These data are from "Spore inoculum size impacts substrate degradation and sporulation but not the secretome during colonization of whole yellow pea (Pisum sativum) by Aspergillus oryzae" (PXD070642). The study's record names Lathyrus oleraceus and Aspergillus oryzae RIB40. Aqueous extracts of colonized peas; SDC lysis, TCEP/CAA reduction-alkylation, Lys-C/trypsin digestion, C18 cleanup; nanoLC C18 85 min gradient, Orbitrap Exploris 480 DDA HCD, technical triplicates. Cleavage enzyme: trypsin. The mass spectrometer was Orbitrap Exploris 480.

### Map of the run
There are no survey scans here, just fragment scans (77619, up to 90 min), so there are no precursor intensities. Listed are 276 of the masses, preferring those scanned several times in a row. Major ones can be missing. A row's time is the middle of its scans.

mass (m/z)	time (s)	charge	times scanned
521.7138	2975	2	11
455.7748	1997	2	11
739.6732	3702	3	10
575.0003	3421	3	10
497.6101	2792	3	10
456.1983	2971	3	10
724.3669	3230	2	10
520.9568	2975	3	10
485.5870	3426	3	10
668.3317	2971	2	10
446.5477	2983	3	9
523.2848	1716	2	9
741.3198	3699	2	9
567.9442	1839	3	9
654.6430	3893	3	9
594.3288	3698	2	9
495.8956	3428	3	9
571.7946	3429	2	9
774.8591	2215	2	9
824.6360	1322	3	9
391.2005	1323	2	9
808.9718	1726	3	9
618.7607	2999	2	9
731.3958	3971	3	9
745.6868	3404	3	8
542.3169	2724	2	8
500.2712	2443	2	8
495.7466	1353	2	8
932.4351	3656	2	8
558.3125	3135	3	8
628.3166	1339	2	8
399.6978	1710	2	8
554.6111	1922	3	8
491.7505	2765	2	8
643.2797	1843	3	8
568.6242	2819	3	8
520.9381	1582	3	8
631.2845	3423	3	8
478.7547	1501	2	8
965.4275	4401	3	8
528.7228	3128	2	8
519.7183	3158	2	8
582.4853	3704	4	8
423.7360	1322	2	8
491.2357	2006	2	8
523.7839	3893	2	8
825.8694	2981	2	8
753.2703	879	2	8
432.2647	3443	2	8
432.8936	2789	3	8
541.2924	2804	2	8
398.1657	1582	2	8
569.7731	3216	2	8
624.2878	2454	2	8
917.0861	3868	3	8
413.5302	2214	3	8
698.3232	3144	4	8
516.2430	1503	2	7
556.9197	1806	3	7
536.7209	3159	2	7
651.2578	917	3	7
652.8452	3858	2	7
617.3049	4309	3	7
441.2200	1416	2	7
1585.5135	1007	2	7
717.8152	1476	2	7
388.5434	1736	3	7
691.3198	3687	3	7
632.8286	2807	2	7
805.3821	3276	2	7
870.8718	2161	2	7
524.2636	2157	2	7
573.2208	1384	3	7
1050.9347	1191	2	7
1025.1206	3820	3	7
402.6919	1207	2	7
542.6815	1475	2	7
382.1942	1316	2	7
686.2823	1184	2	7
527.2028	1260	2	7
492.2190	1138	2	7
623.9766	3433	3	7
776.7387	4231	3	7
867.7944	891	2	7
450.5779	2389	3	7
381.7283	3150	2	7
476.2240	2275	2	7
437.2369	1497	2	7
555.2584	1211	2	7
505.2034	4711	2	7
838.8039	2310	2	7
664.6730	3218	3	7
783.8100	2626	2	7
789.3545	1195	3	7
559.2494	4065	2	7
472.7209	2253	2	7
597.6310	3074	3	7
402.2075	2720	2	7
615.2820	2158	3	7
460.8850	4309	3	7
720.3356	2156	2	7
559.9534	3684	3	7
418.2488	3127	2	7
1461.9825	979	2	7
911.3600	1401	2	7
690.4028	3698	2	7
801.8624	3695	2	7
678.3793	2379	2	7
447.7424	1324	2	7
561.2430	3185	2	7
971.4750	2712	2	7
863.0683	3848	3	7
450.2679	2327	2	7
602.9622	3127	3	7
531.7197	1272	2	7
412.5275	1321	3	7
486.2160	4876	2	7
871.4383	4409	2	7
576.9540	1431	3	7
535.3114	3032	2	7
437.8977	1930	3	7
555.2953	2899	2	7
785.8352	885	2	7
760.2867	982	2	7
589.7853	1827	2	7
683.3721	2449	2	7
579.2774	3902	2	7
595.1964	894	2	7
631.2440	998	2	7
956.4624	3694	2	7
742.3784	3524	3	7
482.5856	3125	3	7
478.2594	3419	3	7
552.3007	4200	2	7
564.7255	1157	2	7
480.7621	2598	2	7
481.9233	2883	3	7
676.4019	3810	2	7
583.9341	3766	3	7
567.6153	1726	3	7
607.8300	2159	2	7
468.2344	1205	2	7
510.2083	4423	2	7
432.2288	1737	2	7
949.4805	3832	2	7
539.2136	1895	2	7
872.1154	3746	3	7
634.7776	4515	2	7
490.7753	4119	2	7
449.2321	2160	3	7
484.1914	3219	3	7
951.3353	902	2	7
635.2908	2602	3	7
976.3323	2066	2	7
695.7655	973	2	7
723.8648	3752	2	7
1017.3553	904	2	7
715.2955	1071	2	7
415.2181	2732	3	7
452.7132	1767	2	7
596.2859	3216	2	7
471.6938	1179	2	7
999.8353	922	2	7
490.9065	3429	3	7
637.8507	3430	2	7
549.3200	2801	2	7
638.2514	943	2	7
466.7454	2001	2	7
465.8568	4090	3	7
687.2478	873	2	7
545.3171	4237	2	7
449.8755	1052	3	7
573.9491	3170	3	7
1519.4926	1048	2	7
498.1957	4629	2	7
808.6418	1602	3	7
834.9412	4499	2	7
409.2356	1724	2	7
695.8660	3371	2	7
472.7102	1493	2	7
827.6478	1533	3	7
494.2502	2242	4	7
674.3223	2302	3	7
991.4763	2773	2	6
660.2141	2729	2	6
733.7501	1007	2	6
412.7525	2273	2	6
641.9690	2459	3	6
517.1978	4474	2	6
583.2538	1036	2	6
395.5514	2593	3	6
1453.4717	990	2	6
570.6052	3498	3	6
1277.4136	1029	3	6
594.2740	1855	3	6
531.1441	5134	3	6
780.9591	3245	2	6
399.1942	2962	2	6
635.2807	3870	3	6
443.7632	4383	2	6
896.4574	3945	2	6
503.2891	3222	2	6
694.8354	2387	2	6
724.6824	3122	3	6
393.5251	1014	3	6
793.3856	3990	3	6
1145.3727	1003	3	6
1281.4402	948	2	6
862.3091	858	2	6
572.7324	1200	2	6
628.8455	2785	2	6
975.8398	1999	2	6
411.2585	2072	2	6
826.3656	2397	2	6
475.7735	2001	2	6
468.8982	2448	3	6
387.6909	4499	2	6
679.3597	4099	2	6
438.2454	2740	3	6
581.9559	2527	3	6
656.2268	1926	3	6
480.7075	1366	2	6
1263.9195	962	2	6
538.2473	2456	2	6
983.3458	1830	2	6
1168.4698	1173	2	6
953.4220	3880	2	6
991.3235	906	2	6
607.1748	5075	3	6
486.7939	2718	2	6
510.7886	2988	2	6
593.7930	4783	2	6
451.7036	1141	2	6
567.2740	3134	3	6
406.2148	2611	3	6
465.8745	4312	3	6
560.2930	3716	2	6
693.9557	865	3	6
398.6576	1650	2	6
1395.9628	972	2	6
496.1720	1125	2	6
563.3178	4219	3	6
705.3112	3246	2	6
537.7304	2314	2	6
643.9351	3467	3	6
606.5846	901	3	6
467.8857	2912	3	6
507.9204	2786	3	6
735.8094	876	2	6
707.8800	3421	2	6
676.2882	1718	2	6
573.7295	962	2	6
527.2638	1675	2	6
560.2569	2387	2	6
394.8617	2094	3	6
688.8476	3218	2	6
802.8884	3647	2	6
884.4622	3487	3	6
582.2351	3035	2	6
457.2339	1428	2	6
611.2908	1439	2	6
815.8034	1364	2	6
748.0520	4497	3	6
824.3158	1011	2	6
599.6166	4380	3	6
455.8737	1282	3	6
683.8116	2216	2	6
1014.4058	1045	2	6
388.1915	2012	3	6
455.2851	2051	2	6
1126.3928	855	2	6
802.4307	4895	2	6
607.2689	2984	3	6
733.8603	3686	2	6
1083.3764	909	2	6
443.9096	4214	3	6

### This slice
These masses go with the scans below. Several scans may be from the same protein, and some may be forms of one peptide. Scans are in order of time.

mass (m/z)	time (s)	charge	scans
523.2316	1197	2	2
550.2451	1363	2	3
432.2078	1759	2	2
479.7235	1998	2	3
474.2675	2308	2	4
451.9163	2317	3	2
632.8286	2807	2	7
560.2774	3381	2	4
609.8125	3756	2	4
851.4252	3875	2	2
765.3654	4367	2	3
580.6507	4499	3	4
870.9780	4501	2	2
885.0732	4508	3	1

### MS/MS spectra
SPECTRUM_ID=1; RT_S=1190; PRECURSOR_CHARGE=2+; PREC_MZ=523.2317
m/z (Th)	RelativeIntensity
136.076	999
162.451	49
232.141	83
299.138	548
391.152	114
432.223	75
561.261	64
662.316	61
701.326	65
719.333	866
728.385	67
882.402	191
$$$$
Best candidate: YYGTEAEGR (0.99)
Source protein: DNA, SC001 (AO090001000617, Q2UMU8)
Marked peaks: y(2) +GR 232.141, y(4) +AE 432.223, y(5) +E 561.261, y(6) +T 662.316, y(7) +G 719.333, y(8) +Y 882.402, y(7)-H2O 701.326, a(2) 299.138, Imm-Y 136.076

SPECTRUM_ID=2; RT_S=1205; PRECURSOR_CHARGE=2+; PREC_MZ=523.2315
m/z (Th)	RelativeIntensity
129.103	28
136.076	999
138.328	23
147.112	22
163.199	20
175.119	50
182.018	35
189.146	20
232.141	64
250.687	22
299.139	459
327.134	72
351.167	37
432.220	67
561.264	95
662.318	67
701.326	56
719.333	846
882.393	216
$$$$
The same precursor as scan 1 and at about the same time. Recurring here: scan 1's y(2), y(4), y(5), y(6), y(7) and y(8).
Best candidate: YYGTEAEGR (0.99)
Source protein: DNA, SC001 (AO090001000617, Q2UMU8)
Marked peaks: y(1) +R 175.119, y(2) +G 232.141, y(4) +AE 432.220, y(5) +E 561.264, y(6) +T 662.318, y(7) +G 719.333, y(8) +Y 882.393, b(2) +YY 327.134, y(7)-H2O 701.326, y(7)-H2O++ 351.167, a(2) 299.139, Imm-Y 136.076

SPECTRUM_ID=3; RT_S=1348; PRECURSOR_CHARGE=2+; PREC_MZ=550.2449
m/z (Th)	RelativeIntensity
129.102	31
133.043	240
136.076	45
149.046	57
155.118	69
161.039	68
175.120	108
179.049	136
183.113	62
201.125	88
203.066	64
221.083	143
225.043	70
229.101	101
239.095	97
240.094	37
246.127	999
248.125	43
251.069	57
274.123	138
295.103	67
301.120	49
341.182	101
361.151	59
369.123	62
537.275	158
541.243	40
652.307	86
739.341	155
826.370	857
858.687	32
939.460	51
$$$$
Best candidate: C[Carbamidomethyl]LSSDAQYR (0.99)
Source protein: DNA, SC011 (AO090011000565, Q2U068)
Marked peaks: y(1) +R 175.120, y(4) +AQY 537.275, y(5) +D 652.307, y(6) +S 739.341, y(7) +S 826.370, y(8) +L 939.460, b(2) +C[Carbamidomethyl]L 274.123, b(3) +S 361.151, a(1) 133.043, a(2) 246.127, precursor-H2O++ 541.243, internal LS-H2O 183.113, internal LS 201.125, internal SD 203.066, Imm-Y 136.076

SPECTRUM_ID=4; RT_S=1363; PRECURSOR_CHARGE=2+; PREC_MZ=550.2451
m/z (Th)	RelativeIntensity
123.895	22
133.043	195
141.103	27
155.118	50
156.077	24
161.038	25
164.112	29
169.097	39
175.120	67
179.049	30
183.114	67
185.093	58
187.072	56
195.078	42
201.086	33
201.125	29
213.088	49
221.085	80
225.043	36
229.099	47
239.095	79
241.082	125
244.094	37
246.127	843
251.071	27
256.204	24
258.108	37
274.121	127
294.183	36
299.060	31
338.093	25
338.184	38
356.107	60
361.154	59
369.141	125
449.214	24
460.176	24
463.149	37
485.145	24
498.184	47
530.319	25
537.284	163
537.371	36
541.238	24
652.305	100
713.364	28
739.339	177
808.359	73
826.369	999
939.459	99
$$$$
The same precursor as scan 3 and at about the same time. Shared peaks include that scan's b(2), b(3), y(1), y(4), y(5), y(6), y(7) and y(8).
Best candidate: C[Carbamidomethyl]LSSDAQYR (0.99)
Source protein: DNA, SC011 (AO090011000565, Q2U068)
Marked peaks: y(1) +R 175.120, y(2) +Y 338.184, y(4) +AQ 537.284, y(5) +D 652.305, y(6) +S 739.339, y(7) +S 826.369, y(8) +L 939.459, b(2) +C[Carbamidomethyl]L 274.121, b(3) +S 361.154, y(3)-NH3 449.214, y(7)-H2O 808.359, a(1) 133.043, a(2) 246.127, precursor-H2O++ 541.238, internal LS-H2O 183.114, internal DA 187.072, internal LS 201.125

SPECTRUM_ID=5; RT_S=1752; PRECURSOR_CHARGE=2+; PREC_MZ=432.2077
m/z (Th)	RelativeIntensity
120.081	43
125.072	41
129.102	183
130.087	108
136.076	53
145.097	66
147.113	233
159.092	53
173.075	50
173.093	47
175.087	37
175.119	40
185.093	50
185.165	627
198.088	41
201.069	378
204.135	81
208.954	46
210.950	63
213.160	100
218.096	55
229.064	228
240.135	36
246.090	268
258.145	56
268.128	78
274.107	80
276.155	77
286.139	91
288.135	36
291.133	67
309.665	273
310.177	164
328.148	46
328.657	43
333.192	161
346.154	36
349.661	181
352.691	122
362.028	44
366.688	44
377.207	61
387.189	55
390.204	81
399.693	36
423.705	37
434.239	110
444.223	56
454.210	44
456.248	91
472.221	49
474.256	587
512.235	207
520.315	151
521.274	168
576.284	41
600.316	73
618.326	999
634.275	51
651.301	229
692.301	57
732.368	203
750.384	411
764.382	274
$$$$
Best candidate: MNPSTWK (0.98)
Source protein: DNA, SC001 (AO090001000617, Q2UMU8)
Marked peaks: y(1) +K 147.113, y(2) +W 333.192, y(3) +T 434.239, y(4) +S 521.274, y(5) +P 618.326, y(5)++ 309.665, y(6) +N 732.368, y(6)++ 366.688, b(2) +MN 246.090, y(1)-H2O 129.102, y(1)-NH3 130.087, y(5)-H2O 600.316, b(2)-NH3 229.064, a(2) 218.096, internal PST-H2O 268.128, internal PST 286.139, internal PSTW 472.221, Imm-W 159.092

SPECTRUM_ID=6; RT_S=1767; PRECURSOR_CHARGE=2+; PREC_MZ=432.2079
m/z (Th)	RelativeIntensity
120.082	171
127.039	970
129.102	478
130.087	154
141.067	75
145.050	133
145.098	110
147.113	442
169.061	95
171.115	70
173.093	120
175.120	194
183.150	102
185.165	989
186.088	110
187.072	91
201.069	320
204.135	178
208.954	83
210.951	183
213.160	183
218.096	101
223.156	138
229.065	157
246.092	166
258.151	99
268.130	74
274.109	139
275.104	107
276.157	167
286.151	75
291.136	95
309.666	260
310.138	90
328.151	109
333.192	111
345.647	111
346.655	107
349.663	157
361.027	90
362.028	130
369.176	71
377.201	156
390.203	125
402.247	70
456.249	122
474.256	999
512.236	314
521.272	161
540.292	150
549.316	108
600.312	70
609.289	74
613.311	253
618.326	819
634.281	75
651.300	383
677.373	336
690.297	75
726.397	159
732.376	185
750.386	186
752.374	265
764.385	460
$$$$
The same precursor as scan 5 and at about the same time. Shared peaks include scan 5's b(2), y(1), y(2), y(4), y(5), y(5)++ and y(6).
Best candidate: MNPSTWK (0.98)
Source protein: DNA, SC001 (AO090001000617, Q2UMU8)
Marked peaks: y(1) +K 147.113, y(2) +W 333.192, y(4) +ST 521.272, y(5) +P 618.326, y(5)++ 309.666, y(6) +N 732.376, b(2) +MN 246.092, y(1)-H2O 129.102, y(1)-NH3 130.087, y(5)-H2O 600.312, b(2)-NH3 229.065, a(2) 218.096

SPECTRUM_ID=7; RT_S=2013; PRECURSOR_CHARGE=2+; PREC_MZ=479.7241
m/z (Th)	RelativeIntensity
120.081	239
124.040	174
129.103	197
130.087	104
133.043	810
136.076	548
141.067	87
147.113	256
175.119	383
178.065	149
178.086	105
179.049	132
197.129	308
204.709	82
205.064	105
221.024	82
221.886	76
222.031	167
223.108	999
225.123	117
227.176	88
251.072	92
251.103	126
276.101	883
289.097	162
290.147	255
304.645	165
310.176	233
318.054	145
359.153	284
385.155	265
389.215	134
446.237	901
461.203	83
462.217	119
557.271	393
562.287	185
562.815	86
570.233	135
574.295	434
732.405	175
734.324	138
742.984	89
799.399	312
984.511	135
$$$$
Best candidate: none found

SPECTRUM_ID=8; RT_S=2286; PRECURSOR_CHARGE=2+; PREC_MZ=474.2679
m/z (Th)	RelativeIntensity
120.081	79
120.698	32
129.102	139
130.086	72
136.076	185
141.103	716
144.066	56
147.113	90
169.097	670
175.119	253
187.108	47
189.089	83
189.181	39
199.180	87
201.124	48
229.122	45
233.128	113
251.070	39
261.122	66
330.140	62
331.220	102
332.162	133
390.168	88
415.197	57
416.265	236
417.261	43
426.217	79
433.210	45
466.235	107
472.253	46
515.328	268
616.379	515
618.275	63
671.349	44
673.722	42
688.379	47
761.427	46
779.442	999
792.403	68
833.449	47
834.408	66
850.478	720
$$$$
Best candidate: PAYTVGLAR (0.99)
Source protein: DNA, SC001 (AO090001000617, Q2UMU8)
Marked peaks: y(1) +R 175.119, y(4) +GLA 416.265, y(5) +V 515.328, y(6) +T 616.379, y(7) +Y 779.442, y(8) +A 850.478, b(2) +PA 169.097, b(3) +Y 332.162, b(4) +T 433.210, y(7)-H2O 761.427, y(8)-NH3 833.449, b(4)-H2O 415.197, a(2) 141.103, internal TV 201.124, Imm-Y 136.076

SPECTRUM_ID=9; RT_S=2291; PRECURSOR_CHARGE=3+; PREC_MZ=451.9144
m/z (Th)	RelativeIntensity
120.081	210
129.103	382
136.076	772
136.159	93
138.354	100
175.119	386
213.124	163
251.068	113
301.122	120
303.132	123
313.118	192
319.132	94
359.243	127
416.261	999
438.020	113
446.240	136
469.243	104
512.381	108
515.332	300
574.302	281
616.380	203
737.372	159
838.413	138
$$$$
Best candidate: GGYKPAYTVGLAR at M+1 (0.99)
Source protein: DNA, SC001 (AO090001000617, Q2UMU8)
Marked peaks: y(1) +R 175.119, y(3) +LA 359.243, y(4) +G 416.261, y(5) +V 515.332, y(6) +T 616.380, b(6) 574.302, b(7) +Y 737.372, b(8) +T 838.413, b(9)++ +V 469.243, internal GYKP 446.240, Imm-Y 136.076

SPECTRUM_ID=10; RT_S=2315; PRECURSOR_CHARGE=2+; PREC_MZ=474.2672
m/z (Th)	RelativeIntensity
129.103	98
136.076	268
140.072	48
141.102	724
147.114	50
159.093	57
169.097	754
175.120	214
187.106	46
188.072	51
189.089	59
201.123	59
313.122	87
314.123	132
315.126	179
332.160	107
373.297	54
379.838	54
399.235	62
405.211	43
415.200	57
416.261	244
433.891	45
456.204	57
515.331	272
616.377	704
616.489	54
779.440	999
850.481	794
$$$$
Same precursor as scan 8 and at about the same time. Shared peaks include scan 8's b(2), b(3), y(1), y(4), y(5), y(6), y(7) and y(8).
Best candidate: PAYTVGLAR (0.99)
Source protein: DNA, SC001 (AO090001000617, Q2UMU8)
Marked peaks: y(1) +R 175.120, y(4) +GLA 416.261, y(5) +V 515.331, y(6) +T 616.377, y(7) +Y 779.440, y(8) +A 850.481, b(2) +PA 169.097, b(3) +Y 332.160, y(4)-NH3 399.235, b(4)-H2O 415.200, a(2) 141.102, internal TV 201.123, Imm-Y 136.076

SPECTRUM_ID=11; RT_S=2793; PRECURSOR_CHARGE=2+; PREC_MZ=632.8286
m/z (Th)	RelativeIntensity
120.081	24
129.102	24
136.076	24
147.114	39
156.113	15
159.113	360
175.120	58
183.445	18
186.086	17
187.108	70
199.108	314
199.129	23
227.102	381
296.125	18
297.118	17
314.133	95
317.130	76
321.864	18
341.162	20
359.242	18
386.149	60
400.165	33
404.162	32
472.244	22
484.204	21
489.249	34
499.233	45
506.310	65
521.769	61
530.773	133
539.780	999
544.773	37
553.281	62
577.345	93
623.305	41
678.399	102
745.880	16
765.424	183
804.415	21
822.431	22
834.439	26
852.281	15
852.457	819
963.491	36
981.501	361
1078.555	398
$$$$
Best candidate: SVPESSTAFALR (0.99)
Source protein: DNA, SC001 (AO090001000617, Q2UMU8)
Marked peaks: y(1) +R 175.120, y(3) +AL 359.242, y(4) +F 506.310, y(5) +A 577.345, y(6) +T 678.399, y(7) +S 765.424, y(8) +S 852.457, y(9) +E 981.501, y(10) +P 1078.555, y(10)++ 539.780, b(2) +SV 187.108, y(8)-H2O 834.439, y(9)-H2O 963.491, y(10)-H2O++ 530.773, a(2) 159.113, internal PE-CO 199.108, internal PE 227.102, internal PES-H2O 296.125, internal PES 314.133, Imm-F 120.081

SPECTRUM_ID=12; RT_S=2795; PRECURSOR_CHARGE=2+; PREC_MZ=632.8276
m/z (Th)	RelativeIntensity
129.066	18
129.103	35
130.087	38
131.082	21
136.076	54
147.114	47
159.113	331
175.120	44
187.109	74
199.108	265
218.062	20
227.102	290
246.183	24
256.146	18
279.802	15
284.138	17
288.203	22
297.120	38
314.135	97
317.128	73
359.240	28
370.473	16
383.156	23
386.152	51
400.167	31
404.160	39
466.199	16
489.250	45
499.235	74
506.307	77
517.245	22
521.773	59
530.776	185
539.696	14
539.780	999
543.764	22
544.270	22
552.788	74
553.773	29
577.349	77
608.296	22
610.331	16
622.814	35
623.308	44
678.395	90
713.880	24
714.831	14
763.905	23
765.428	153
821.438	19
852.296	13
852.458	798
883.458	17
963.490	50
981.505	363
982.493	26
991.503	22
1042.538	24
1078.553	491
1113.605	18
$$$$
Same precursor as scan 11 and at about the same time. Shared peaks include that scan's y(4), y(5), y(6), y(7), y(8), y(9), y(10) and y(10)++.
Best candidate: SVPESSTAFALR (0.99)
Source protein: DNA, SC001 (AO090001000617, Q2UMU8)
Marked peaks: y(1) +R 175.120, y(2) +L 288.203, y(3) +A 359.240, y(4) +F 506.307, y(5) +A 577.349, y(6) +T 678.395, y(7) +S 765.428, y(8) +S 852.458, y(9) +E 981.505, y(10) +P 1078.553, y(10)++ 539.780, b(2) +SV 187.109, y(9)-H2O 963.490, y(10)-H2O++ 530.776, a(2) 159.113, internal PE-CO 199.108, internal PE 227.102, internal PES 314.135

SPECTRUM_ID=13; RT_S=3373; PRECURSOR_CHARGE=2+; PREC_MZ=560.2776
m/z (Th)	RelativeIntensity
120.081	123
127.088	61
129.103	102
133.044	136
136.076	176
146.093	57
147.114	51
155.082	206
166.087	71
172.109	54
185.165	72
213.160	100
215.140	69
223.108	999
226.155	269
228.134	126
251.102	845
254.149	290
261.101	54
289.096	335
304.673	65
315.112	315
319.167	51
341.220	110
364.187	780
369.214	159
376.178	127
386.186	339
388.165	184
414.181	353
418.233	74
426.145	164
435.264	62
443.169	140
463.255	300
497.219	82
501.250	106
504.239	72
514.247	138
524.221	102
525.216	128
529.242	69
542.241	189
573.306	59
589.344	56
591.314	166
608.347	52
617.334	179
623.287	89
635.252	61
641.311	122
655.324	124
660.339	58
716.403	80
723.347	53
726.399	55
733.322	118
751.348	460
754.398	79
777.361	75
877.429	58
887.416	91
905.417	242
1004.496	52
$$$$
Best candidate: SYLVQC[Carbamidomethyl]PGVP (0.99)
Source protein: DNA, SC011 (AO090011000565, Q2U068)
Marked peaks: y(2) +VP 215.140, y(4) +PG 369.214, y(5) +C[Carbamidomethyl] 529.242, b(2) +SY 251.102, b(3) +L 364.187, b(4) +V 463.255, b(5) +Q 591.314, b(6) +C[Carbamidomethyl] 751.348, b(8) +PG 905.417, b(9) +V 1004.496, y(3)-H2O 254.149, b(5)-H2O 573.306, b(8)-H2O 887.416, a(2) 223.108, a(6) 723.347, a(8) 877.429, internal PG-CO 127.088, internal PG 155.082, internal LV-CO 185.165, internal LV 213.160, internal VQ 228.134, internal QC[Carbamidomethyl]-CO 261.101, internal QC[Carbamidomethyl] 289.096, internal C[Carbamidomethyl]PG 315.112, internal LVQ 341.220, internal VQC[Carbamidomethyl] 388.165, internal C[Carbamidomethyl]PGV 414.181, internal QC[Carbamidomethyl]PG 443.169, internal LVQC[Carbamidomethyl] 501.250, Imm-C(cam) 133.044, Imm-Y 136.076

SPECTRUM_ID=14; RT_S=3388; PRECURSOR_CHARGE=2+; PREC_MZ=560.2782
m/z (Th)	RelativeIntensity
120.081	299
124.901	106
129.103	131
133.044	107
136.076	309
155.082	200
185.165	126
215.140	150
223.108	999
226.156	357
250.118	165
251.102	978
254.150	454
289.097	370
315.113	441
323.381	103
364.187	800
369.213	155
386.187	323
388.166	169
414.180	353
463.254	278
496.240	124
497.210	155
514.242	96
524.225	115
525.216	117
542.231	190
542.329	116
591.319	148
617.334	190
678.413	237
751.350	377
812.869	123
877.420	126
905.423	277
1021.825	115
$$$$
Same precursor as scan 13 and at about the same time. Recurring here: scan 13's b(2), b(3), b(4), b(5), b(6), b(8), y(2) and y(4).
Best candidate: SYLVQC[Carbamidomethyl]PGVP (0.99)
Source protein: DNA, SC011 (AO090011000565, Q2U068)
Marked peaks: y(2) +VP 215.140, y(4) +PG 369.213, b(2) +SY 251.102, b(3) +L 364.187, b(4) +V 463.254, b(5) +Q 591.319, b(6) +C[Carbamidomethyl] 751.350, b(8) +PG 905.423, y(3)-H2O 254.150, a(2) 223.108, a(8) 877.420, internal PG 155.082, internal QC[Carbamidomethyl] 289.097, internal C[Carbamidomethyl]PG 315.113, internal VQC[Carbamidomethyl] 388.166, internal C[Carbamidomethyl]PGV 414.180, Imm-C(cam) 133.044, Imm-Y 136.076

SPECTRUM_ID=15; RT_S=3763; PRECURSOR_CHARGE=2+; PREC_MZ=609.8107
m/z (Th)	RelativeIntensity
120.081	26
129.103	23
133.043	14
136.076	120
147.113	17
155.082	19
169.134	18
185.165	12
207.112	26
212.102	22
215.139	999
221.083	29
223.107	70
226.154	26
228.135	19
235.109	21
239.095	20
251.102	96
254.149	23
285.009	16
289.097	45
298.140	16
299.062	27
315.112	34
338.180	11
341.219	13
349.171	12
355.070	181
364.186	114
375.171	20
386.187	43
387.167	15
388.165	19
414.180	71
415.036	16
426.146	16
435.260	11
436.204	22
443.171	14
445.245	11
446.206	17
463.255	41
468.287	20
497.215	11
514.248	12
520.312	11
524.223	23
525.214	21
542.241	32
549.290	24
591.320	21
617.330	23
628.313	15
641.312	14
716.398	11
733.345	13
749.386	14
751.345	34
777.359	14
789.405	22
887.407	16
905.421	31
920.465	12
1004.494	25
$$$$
Against scan 14, this peptide measures about 99.07 Da heavier. The peaks in common include that scan's b(2), b(3), b(4), b(5), b(6) and b(8). Shifted by that mass: scan 14's y(4) to 468.287 (y(5) here).
Best candidate: SYLVQC[Carbamidomethyl]PGVPV (0.99)
Source protein: DNA, SC011 (AO090011000565, Q2U068)
Marked peaks: y(2) +PV 215.139, y(5) +PGV 468.287, y(6) +C[Carbamidomethyl] 628.313, b(2) +SY 251.102, b(3) +L 364.186, b(4) +V 463.255, b(5) +Q 591.320, b(6) +C[Carbamidomethyl] 751.345, b(8) +PG 905.421, b(9) +V 1004.494, b(4)-H2O 445.245, b(8)-H2O 887.407, a(2) 223.107, a(4) 435.260, internal PG 155.082, internal VQ 228.135, internal PGV 254.149, internal QC[Carbamidomethyl] 289.097, internal C[Carbamidomethyl]PG 315.112, internal LVQ 341.219, internal VQC[Carbamidomethyl] 388.165, internal C[Carbamidomethyl]PGV 414.180, internal QC[Carbamidomethyl]PG 443.171, Imm-C(cam) 133.043, Imm-Y 136.076

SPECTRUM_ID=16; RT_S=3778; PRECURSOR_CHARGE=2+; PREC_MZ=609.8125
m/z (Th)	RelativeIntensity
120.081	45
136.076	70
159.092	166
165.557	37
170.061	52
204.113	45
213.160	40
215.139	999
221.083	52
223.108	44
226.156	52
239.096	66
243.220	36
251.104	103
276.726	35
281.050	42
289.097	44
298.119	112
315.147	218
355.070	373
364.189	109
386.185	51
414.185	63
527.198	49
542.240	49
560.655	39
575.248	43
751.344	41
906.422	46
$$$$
The same precursor as scan 15 and at about the same time. The peaks in common include scan 15's b(2), b(3), b(6) and y(2).
Best candidate: SYLVQC[Carbamidomethyl]PGVPV (0.90)
Source protein: DNA, SC011 (AO090011000565, Q2U068)
Marked peaks: y(2) +PV 215.139, b(2) +SY 251.104, b(3) +L 364.189, b(6) +VQC[Carbamidomethyl] 751.344, a(2) 223.108, internal LV 213.160, internal QC[Carbamidomethyl] 289.097, Imm-Y 136.076

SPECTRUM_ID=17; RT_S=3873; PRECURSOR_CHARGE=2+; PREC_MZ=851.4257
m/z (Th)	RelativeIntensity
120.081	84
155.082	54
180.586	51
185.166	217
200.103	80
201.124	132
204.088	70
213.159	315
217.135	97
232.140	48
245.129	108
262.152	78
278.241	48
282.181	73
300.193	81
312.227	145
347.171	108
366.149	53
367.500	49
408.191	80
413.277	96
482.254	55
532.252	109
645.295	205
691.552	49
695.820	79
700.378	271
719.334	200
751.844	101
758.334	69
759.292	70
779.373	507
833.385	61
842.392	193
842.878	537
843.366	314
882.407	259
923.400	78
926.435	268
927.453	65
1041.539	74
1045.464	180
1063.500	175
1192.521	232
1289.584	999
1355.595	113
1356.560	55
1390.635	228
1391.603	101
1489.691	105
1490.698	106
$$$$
Compared with scan 1, the neutral mass is about 656.39 Da heavier. Recurring here: scan 1's y(2), y(7) and y(8).
Best candidate: LVVTPFYYGTEAEGR (0.99)
Source protein: DNA, SC001 (AO090001000617, Q2UMU8)
Marked peaks: y(2) +GR 232.140, y(7) 719.334, y(8) +Y 882.407, y(9) +Y 1045.464, y(10) +F 1192.521, y(11) +P 1289.584, y(11)++ 645.295, y(12) +T 1390.635, y(12)++ 695.820, y(13) +V 1489.691, b(2) +LV 213.159, b(3) +V 312.227, b(4) +T 413.277, a(2) 185.166, internal VT 201.124, internal PF-CO 217.135, internal PF 245.129, internal VVT-H2O 282.181, internal VVT 300.193, internal PFY 408.191, Imm-F 120.081, y(13) 13C 1490.698

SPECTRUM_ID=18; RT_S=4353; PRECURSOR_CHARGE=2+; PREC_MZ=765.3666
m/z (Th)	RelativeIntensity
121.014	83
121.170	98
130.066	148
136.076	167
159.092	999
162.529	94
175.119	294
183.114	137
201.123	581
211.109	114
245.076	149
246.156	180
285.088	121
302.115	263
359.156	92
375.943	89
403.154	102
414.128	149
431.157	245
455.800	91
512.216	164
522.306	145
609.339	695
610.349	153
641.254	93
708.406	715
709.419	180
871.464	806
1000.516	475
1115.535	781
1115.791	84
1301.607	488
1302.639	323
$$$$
Best candidate: EVWDEYVSYIAR (0.99)
Source protein: DNA, SC001 (AO090001000617, Q2UMU8)
Marked peaks: y(1) +R 175.119, y(2) +A 246.156, y(4) +YI 522.306, y(5) +S 609.339, y(6) +V 708.406, y(7) +Y 871.464, y(8) +E 1000.516, y(9) +D 1115.535, y(10) +W 1301.607, b(2)-H2O 211.109, b(4)-H2O 512.216, b(5)-H2O 641.254, a(2) 201.123, internal DE 245.076, internal WD 302.115, internal WDE 431.157, Imm-Y 136.076, Imm-W 159.092

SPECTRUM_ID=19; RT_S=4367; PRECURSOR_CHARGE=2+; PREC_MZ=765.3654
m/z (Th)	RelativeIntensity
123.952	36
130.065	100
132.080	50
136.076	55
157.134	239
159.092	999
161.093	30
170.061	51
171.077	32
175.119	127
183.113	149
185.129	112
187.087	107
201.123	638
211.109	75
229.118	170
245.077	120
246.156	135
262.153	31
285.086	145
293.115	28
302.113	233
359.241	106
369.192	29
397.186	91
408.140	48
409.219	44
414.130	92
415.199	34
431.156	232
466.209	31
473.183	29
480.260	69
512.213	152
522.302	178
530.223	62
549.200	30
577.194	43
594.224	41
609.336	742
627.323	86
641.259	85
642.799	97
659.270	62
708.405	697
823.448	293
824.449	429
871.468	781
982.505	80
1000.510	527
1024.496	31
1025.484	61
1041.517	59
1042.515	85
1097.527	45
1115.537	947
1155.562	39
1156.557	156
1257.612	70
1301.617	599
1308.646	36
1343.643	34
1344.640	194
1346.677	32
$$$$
Same precursor as scan 18 and at about the same time. Recurring here: that scan's y(2), y(4), y(5), y(6), y(7), y(8), y(9) and y(10).
Best candidate: EVWDEYVSYIAR (0.99)
Source protein: DNA, SC001 (AO090001000617, Q2UMU8)
Marked peaks: y(1) +R 175.119, y(2) +A 246.156, y(3) +I 359.241, y(4) +Y 522.302, y(5) +S 609.336, y(6) +V 708.405, y(7) +Y 871.468, y(8) +E 1000.510, y(9) +D 1115.537, y(10) +W 1301.617, b(2) +EV 229.118, b(3) +W 415.199, b(4) +D 530.223, b(5) +E 659.270, y(8)-H2O 982.505, y(9)-H2O 1097.527, y(10)-NH3++ 642.799, b(2)-H2O 211.109, b(3)-H2O 397.186, b(4)-H2O 512.213, b(5)-H2O 641.259, a(2) 201.123, internal IA-CO 157.134, internal IA 185.129, internal DE 245.077, internal EY 293.115, internal WD 302.113, internal DEY 408.140, internal WDE 431.156, internal WDEY 594.224, Imm-Y 136.076, Imm-W 159.092

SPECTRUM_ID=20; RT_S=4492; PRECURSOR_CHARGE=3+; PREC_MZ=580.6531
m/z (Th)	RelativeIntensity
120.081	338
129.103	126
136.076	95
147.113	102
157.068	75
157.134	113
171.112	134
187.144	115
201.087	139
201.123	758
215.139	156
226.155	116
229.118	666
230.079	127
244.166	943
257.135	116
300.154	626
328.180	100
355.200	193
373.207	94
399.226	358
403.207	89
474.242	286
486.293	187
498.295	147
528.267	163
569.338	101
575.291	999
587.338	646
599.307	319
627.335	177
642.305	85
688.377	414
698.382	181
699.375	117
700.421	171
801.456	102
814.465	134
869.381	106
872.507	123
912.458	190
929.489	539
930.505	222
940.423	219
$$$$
Best candidate: VEAVVEAIDNITLEPK (0.99)
Source protein: DNA, SC001 (AO090001000617, Q2UMU8)
Marked peaks: y(1) +K 147.113, y(2) +P 244.166, y(3) +E 373.207, y(4) +L 486.293, y(5) +T 587.338, y(6) +I 700.421, y(7) +N 814.465, y(8) +D 929.489, b(2) +VE 229.118, b(3) +A 300.154, b(4) +V 399.226, b(5) +V 498.295, b(6) +E 627.335, b(7) +A 698.382, y(1)-H2O 129.103, y(2)-H2O 226.155, y(3)-H2O 355.200, y(5)-H2O 569.338, y(8)-NH3 912.458, a(2) 201.123, internal AV 171.112, internal IT-CO 187.144, internal EA 201.087, internal IT 215.139, internal DN 230.079

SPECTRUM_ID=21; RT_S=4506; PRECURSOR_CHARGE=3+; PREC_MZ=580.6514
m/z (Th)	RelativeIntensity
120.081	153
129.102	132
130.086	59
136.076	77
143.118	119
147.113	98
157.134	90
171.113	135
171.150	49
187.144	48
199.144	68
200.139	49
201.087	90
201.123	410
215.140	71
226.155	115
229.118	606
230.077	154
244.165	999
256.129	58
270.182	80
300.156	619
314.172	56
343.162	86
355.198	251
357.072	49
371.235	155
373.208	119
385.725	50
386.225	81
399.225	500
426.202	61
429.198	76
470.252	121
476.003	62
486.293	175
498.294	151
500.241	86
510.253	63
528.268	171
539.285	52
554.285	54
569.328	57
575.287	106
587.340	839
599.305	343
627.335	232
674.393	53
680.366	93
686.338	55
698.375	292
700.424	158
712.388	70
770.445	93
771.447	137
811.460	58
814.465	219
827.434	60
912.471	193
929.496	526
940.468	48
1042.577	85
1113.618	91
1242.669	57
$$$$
Same precursor as scan 20 and at about the same time. The peaks in common include scan 20's y(1), y(2), y(3), y(4), y(5), y(6), y(7) and y(8).
Best candidate: VEAVVEAIDNITLEPK (0.99)
Source protein: DNA, SC001 (AO090001000617, Q2UMU8)
Marked peaks: y(1) +K 147.113, y(2) +P 244.165, y(3) +E 373.208, y(4) +L 486.293, y(5) +T 587.340, y(6) +I 700.424, y(7) +N 814.465, y(8) +D 929.496, y(9) +I 1042.577, y(10) +A 1113.618, y(11) +E 1242.669, b(2) +VE 229.118, b(3) +A 300.156, b(4) +V 399.225, b(5) +V 498.294, b(6) +E 627.335, b(7) +A 698.375, b(8) +I 811.460, y(1)-H2O 129.102, y(1)-NH3 130.086, y(2)-H2O 226.155, y(3)-H2O 355.198, y(5)-H2O 569.328, y(8)-NH3 912.471, y(13)-NH3++ 712.388, b(7)-H2O 680.366, a(2) 201.123, internal AV-CO 143.118, internal AV 171.113, internal VV-CO 171.150, internal IT-CO 187.144, internal VV 199.144, internal EA 201.087, internal IT 215.140, internal DN 230.077, internal AVV 270.182, internal EAI 314.172, internal IDN 343.162, internal EAID 429.198

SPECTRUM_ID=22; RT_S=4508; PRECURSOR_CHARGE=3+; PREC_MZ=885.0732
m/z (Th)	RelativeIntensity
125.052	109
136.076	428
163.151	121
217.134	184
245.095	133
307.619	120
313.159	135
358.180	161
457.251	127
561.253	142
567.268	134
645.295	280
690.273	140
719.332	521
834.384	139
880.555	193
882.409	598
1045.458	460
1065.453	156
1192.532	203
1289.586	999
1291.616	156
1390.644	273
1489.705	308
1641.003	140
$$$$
Against scan 17, the neutral mass is about 951.36 Da heavier. Recurring here: that scan's y(7), y(8), y(9), y(10), y(11), y(11)++, y(12) and y(13).
Best candidate: SGSPDYTPM[Oxidation]LVVTPFYYGTEAEGR (0.85)
Source protein: DNA, SC001 (AO090001000617, Q2UMU8)
Marked peaks: y(5) 561.253, y(7) +GT 719.332, y(8) +Y 882.409, y(9) +Y 1045.458, y(10) +F 1192.532, y(11) +P 1289.586, y(11)++ 645.295, y(12) +T 1390.644, y(13) +V 1489.705, b(10) 1065.453, b(7)-H2O 690.273, internal PM[Oxidation] 245.095, internal PM[Oxidation]L 358.180, internal PM[Oxidation]LV 457.251, Imm-Y 136.076

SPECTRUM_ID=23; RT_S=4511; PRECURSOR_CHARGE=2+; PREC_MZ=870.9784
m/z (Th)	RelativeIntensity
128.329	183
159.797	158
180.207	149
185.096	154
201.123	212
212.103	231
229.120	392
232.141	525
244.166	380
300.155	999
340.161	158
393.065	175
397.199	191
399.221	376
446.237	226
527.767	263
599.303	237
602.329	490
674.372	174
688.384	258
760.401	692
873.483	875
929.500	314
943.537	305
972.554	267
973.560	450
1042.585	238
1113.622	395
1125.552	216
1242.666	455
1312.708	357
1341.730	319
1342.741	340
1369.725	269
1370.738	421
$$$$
Best candidate: VEAVVEAIDNITLEPK at M+1 (0.99)
Source protein: DNA, SC001 (AO090001000617, Q2UMU8)
Marked peaks: y(2) +PK 244.166, y(8) 929.500, y(9) +I 1042.585, y(10) +A 1113.622, y(11) +E 1242.666, y(12) +V 1341.730, b(2) +VE 229.120, b(3) +A 300.155, b(4) +V 399.221, a(2) 201.123, y(12) 13C 1342.741

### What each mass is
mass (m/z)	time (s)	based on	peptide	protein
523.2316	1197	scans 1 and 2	YYGTEAEGR	DNA, SC001 (Q2UMU8)
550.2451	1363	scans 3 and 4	C[Carbamidomethyl]LSSDAQYR	DNA, SC011 (Q2U068)
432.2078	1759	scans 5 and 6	MNPSTWK	DNA, SC001 (Q2UMU8)
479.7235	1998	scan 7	not assigned	-
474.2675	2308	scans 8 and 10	PAYTVGLAR	DNA, SC001 (Q2UMU8)
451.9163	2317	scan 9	GGYKPAYTVGLAR at M+1	DNA, SC001 (Q2UMU8)
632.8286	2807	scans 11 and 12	SVPESSTAFALR	DNA, SC001 (Q2UMU8)
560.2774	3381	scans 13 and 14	SYLVQC[Carbamidomethyl]PGVP	DNA, SC011 (Q2U068)
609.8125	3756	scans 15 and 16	SYLVQC[Carbamidomethyl]PGVPV	DNA, SC011 (Q2U068)
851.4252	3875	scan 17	LVVTPFYYGTEAEGR	DNA, SC001 (Q2UMU8)
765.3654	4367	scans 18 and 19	EVWDEYVSYIAR	DNA, SC001 (Q2UMU8)
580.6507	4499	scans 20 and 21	VEAVVEAIDNITLEPK	DNA, SC001 (Q2UMU8)
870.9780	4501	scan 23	VEAVVEAIDNITLEPK at M+1	DNA, SC001 (Q2UMU8)
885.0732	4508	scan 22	SGSPDYTPM[Oxidation]LVVTPFYYGTEAEGR	DNA, SC001 (Q2UMU8)

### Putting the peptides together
- Scans 1, 2, 5, 6, 8, 9, 10, 11, 12, 17, 18, 19, 20, 21, 22 and 23: 9 peptides of DNA, SC001 (AO090001000617, Q2UMU8). These scans cover residues 243-258, 268-291, 326-357 and 377-388 of its 473 residues.
- Scans 3, 4, 13, 14, 15 and 16: 3 peptides of DNA, SC011 (AO090011000565, Q2U068). These scans cover residues 104-123 of its 123 residues.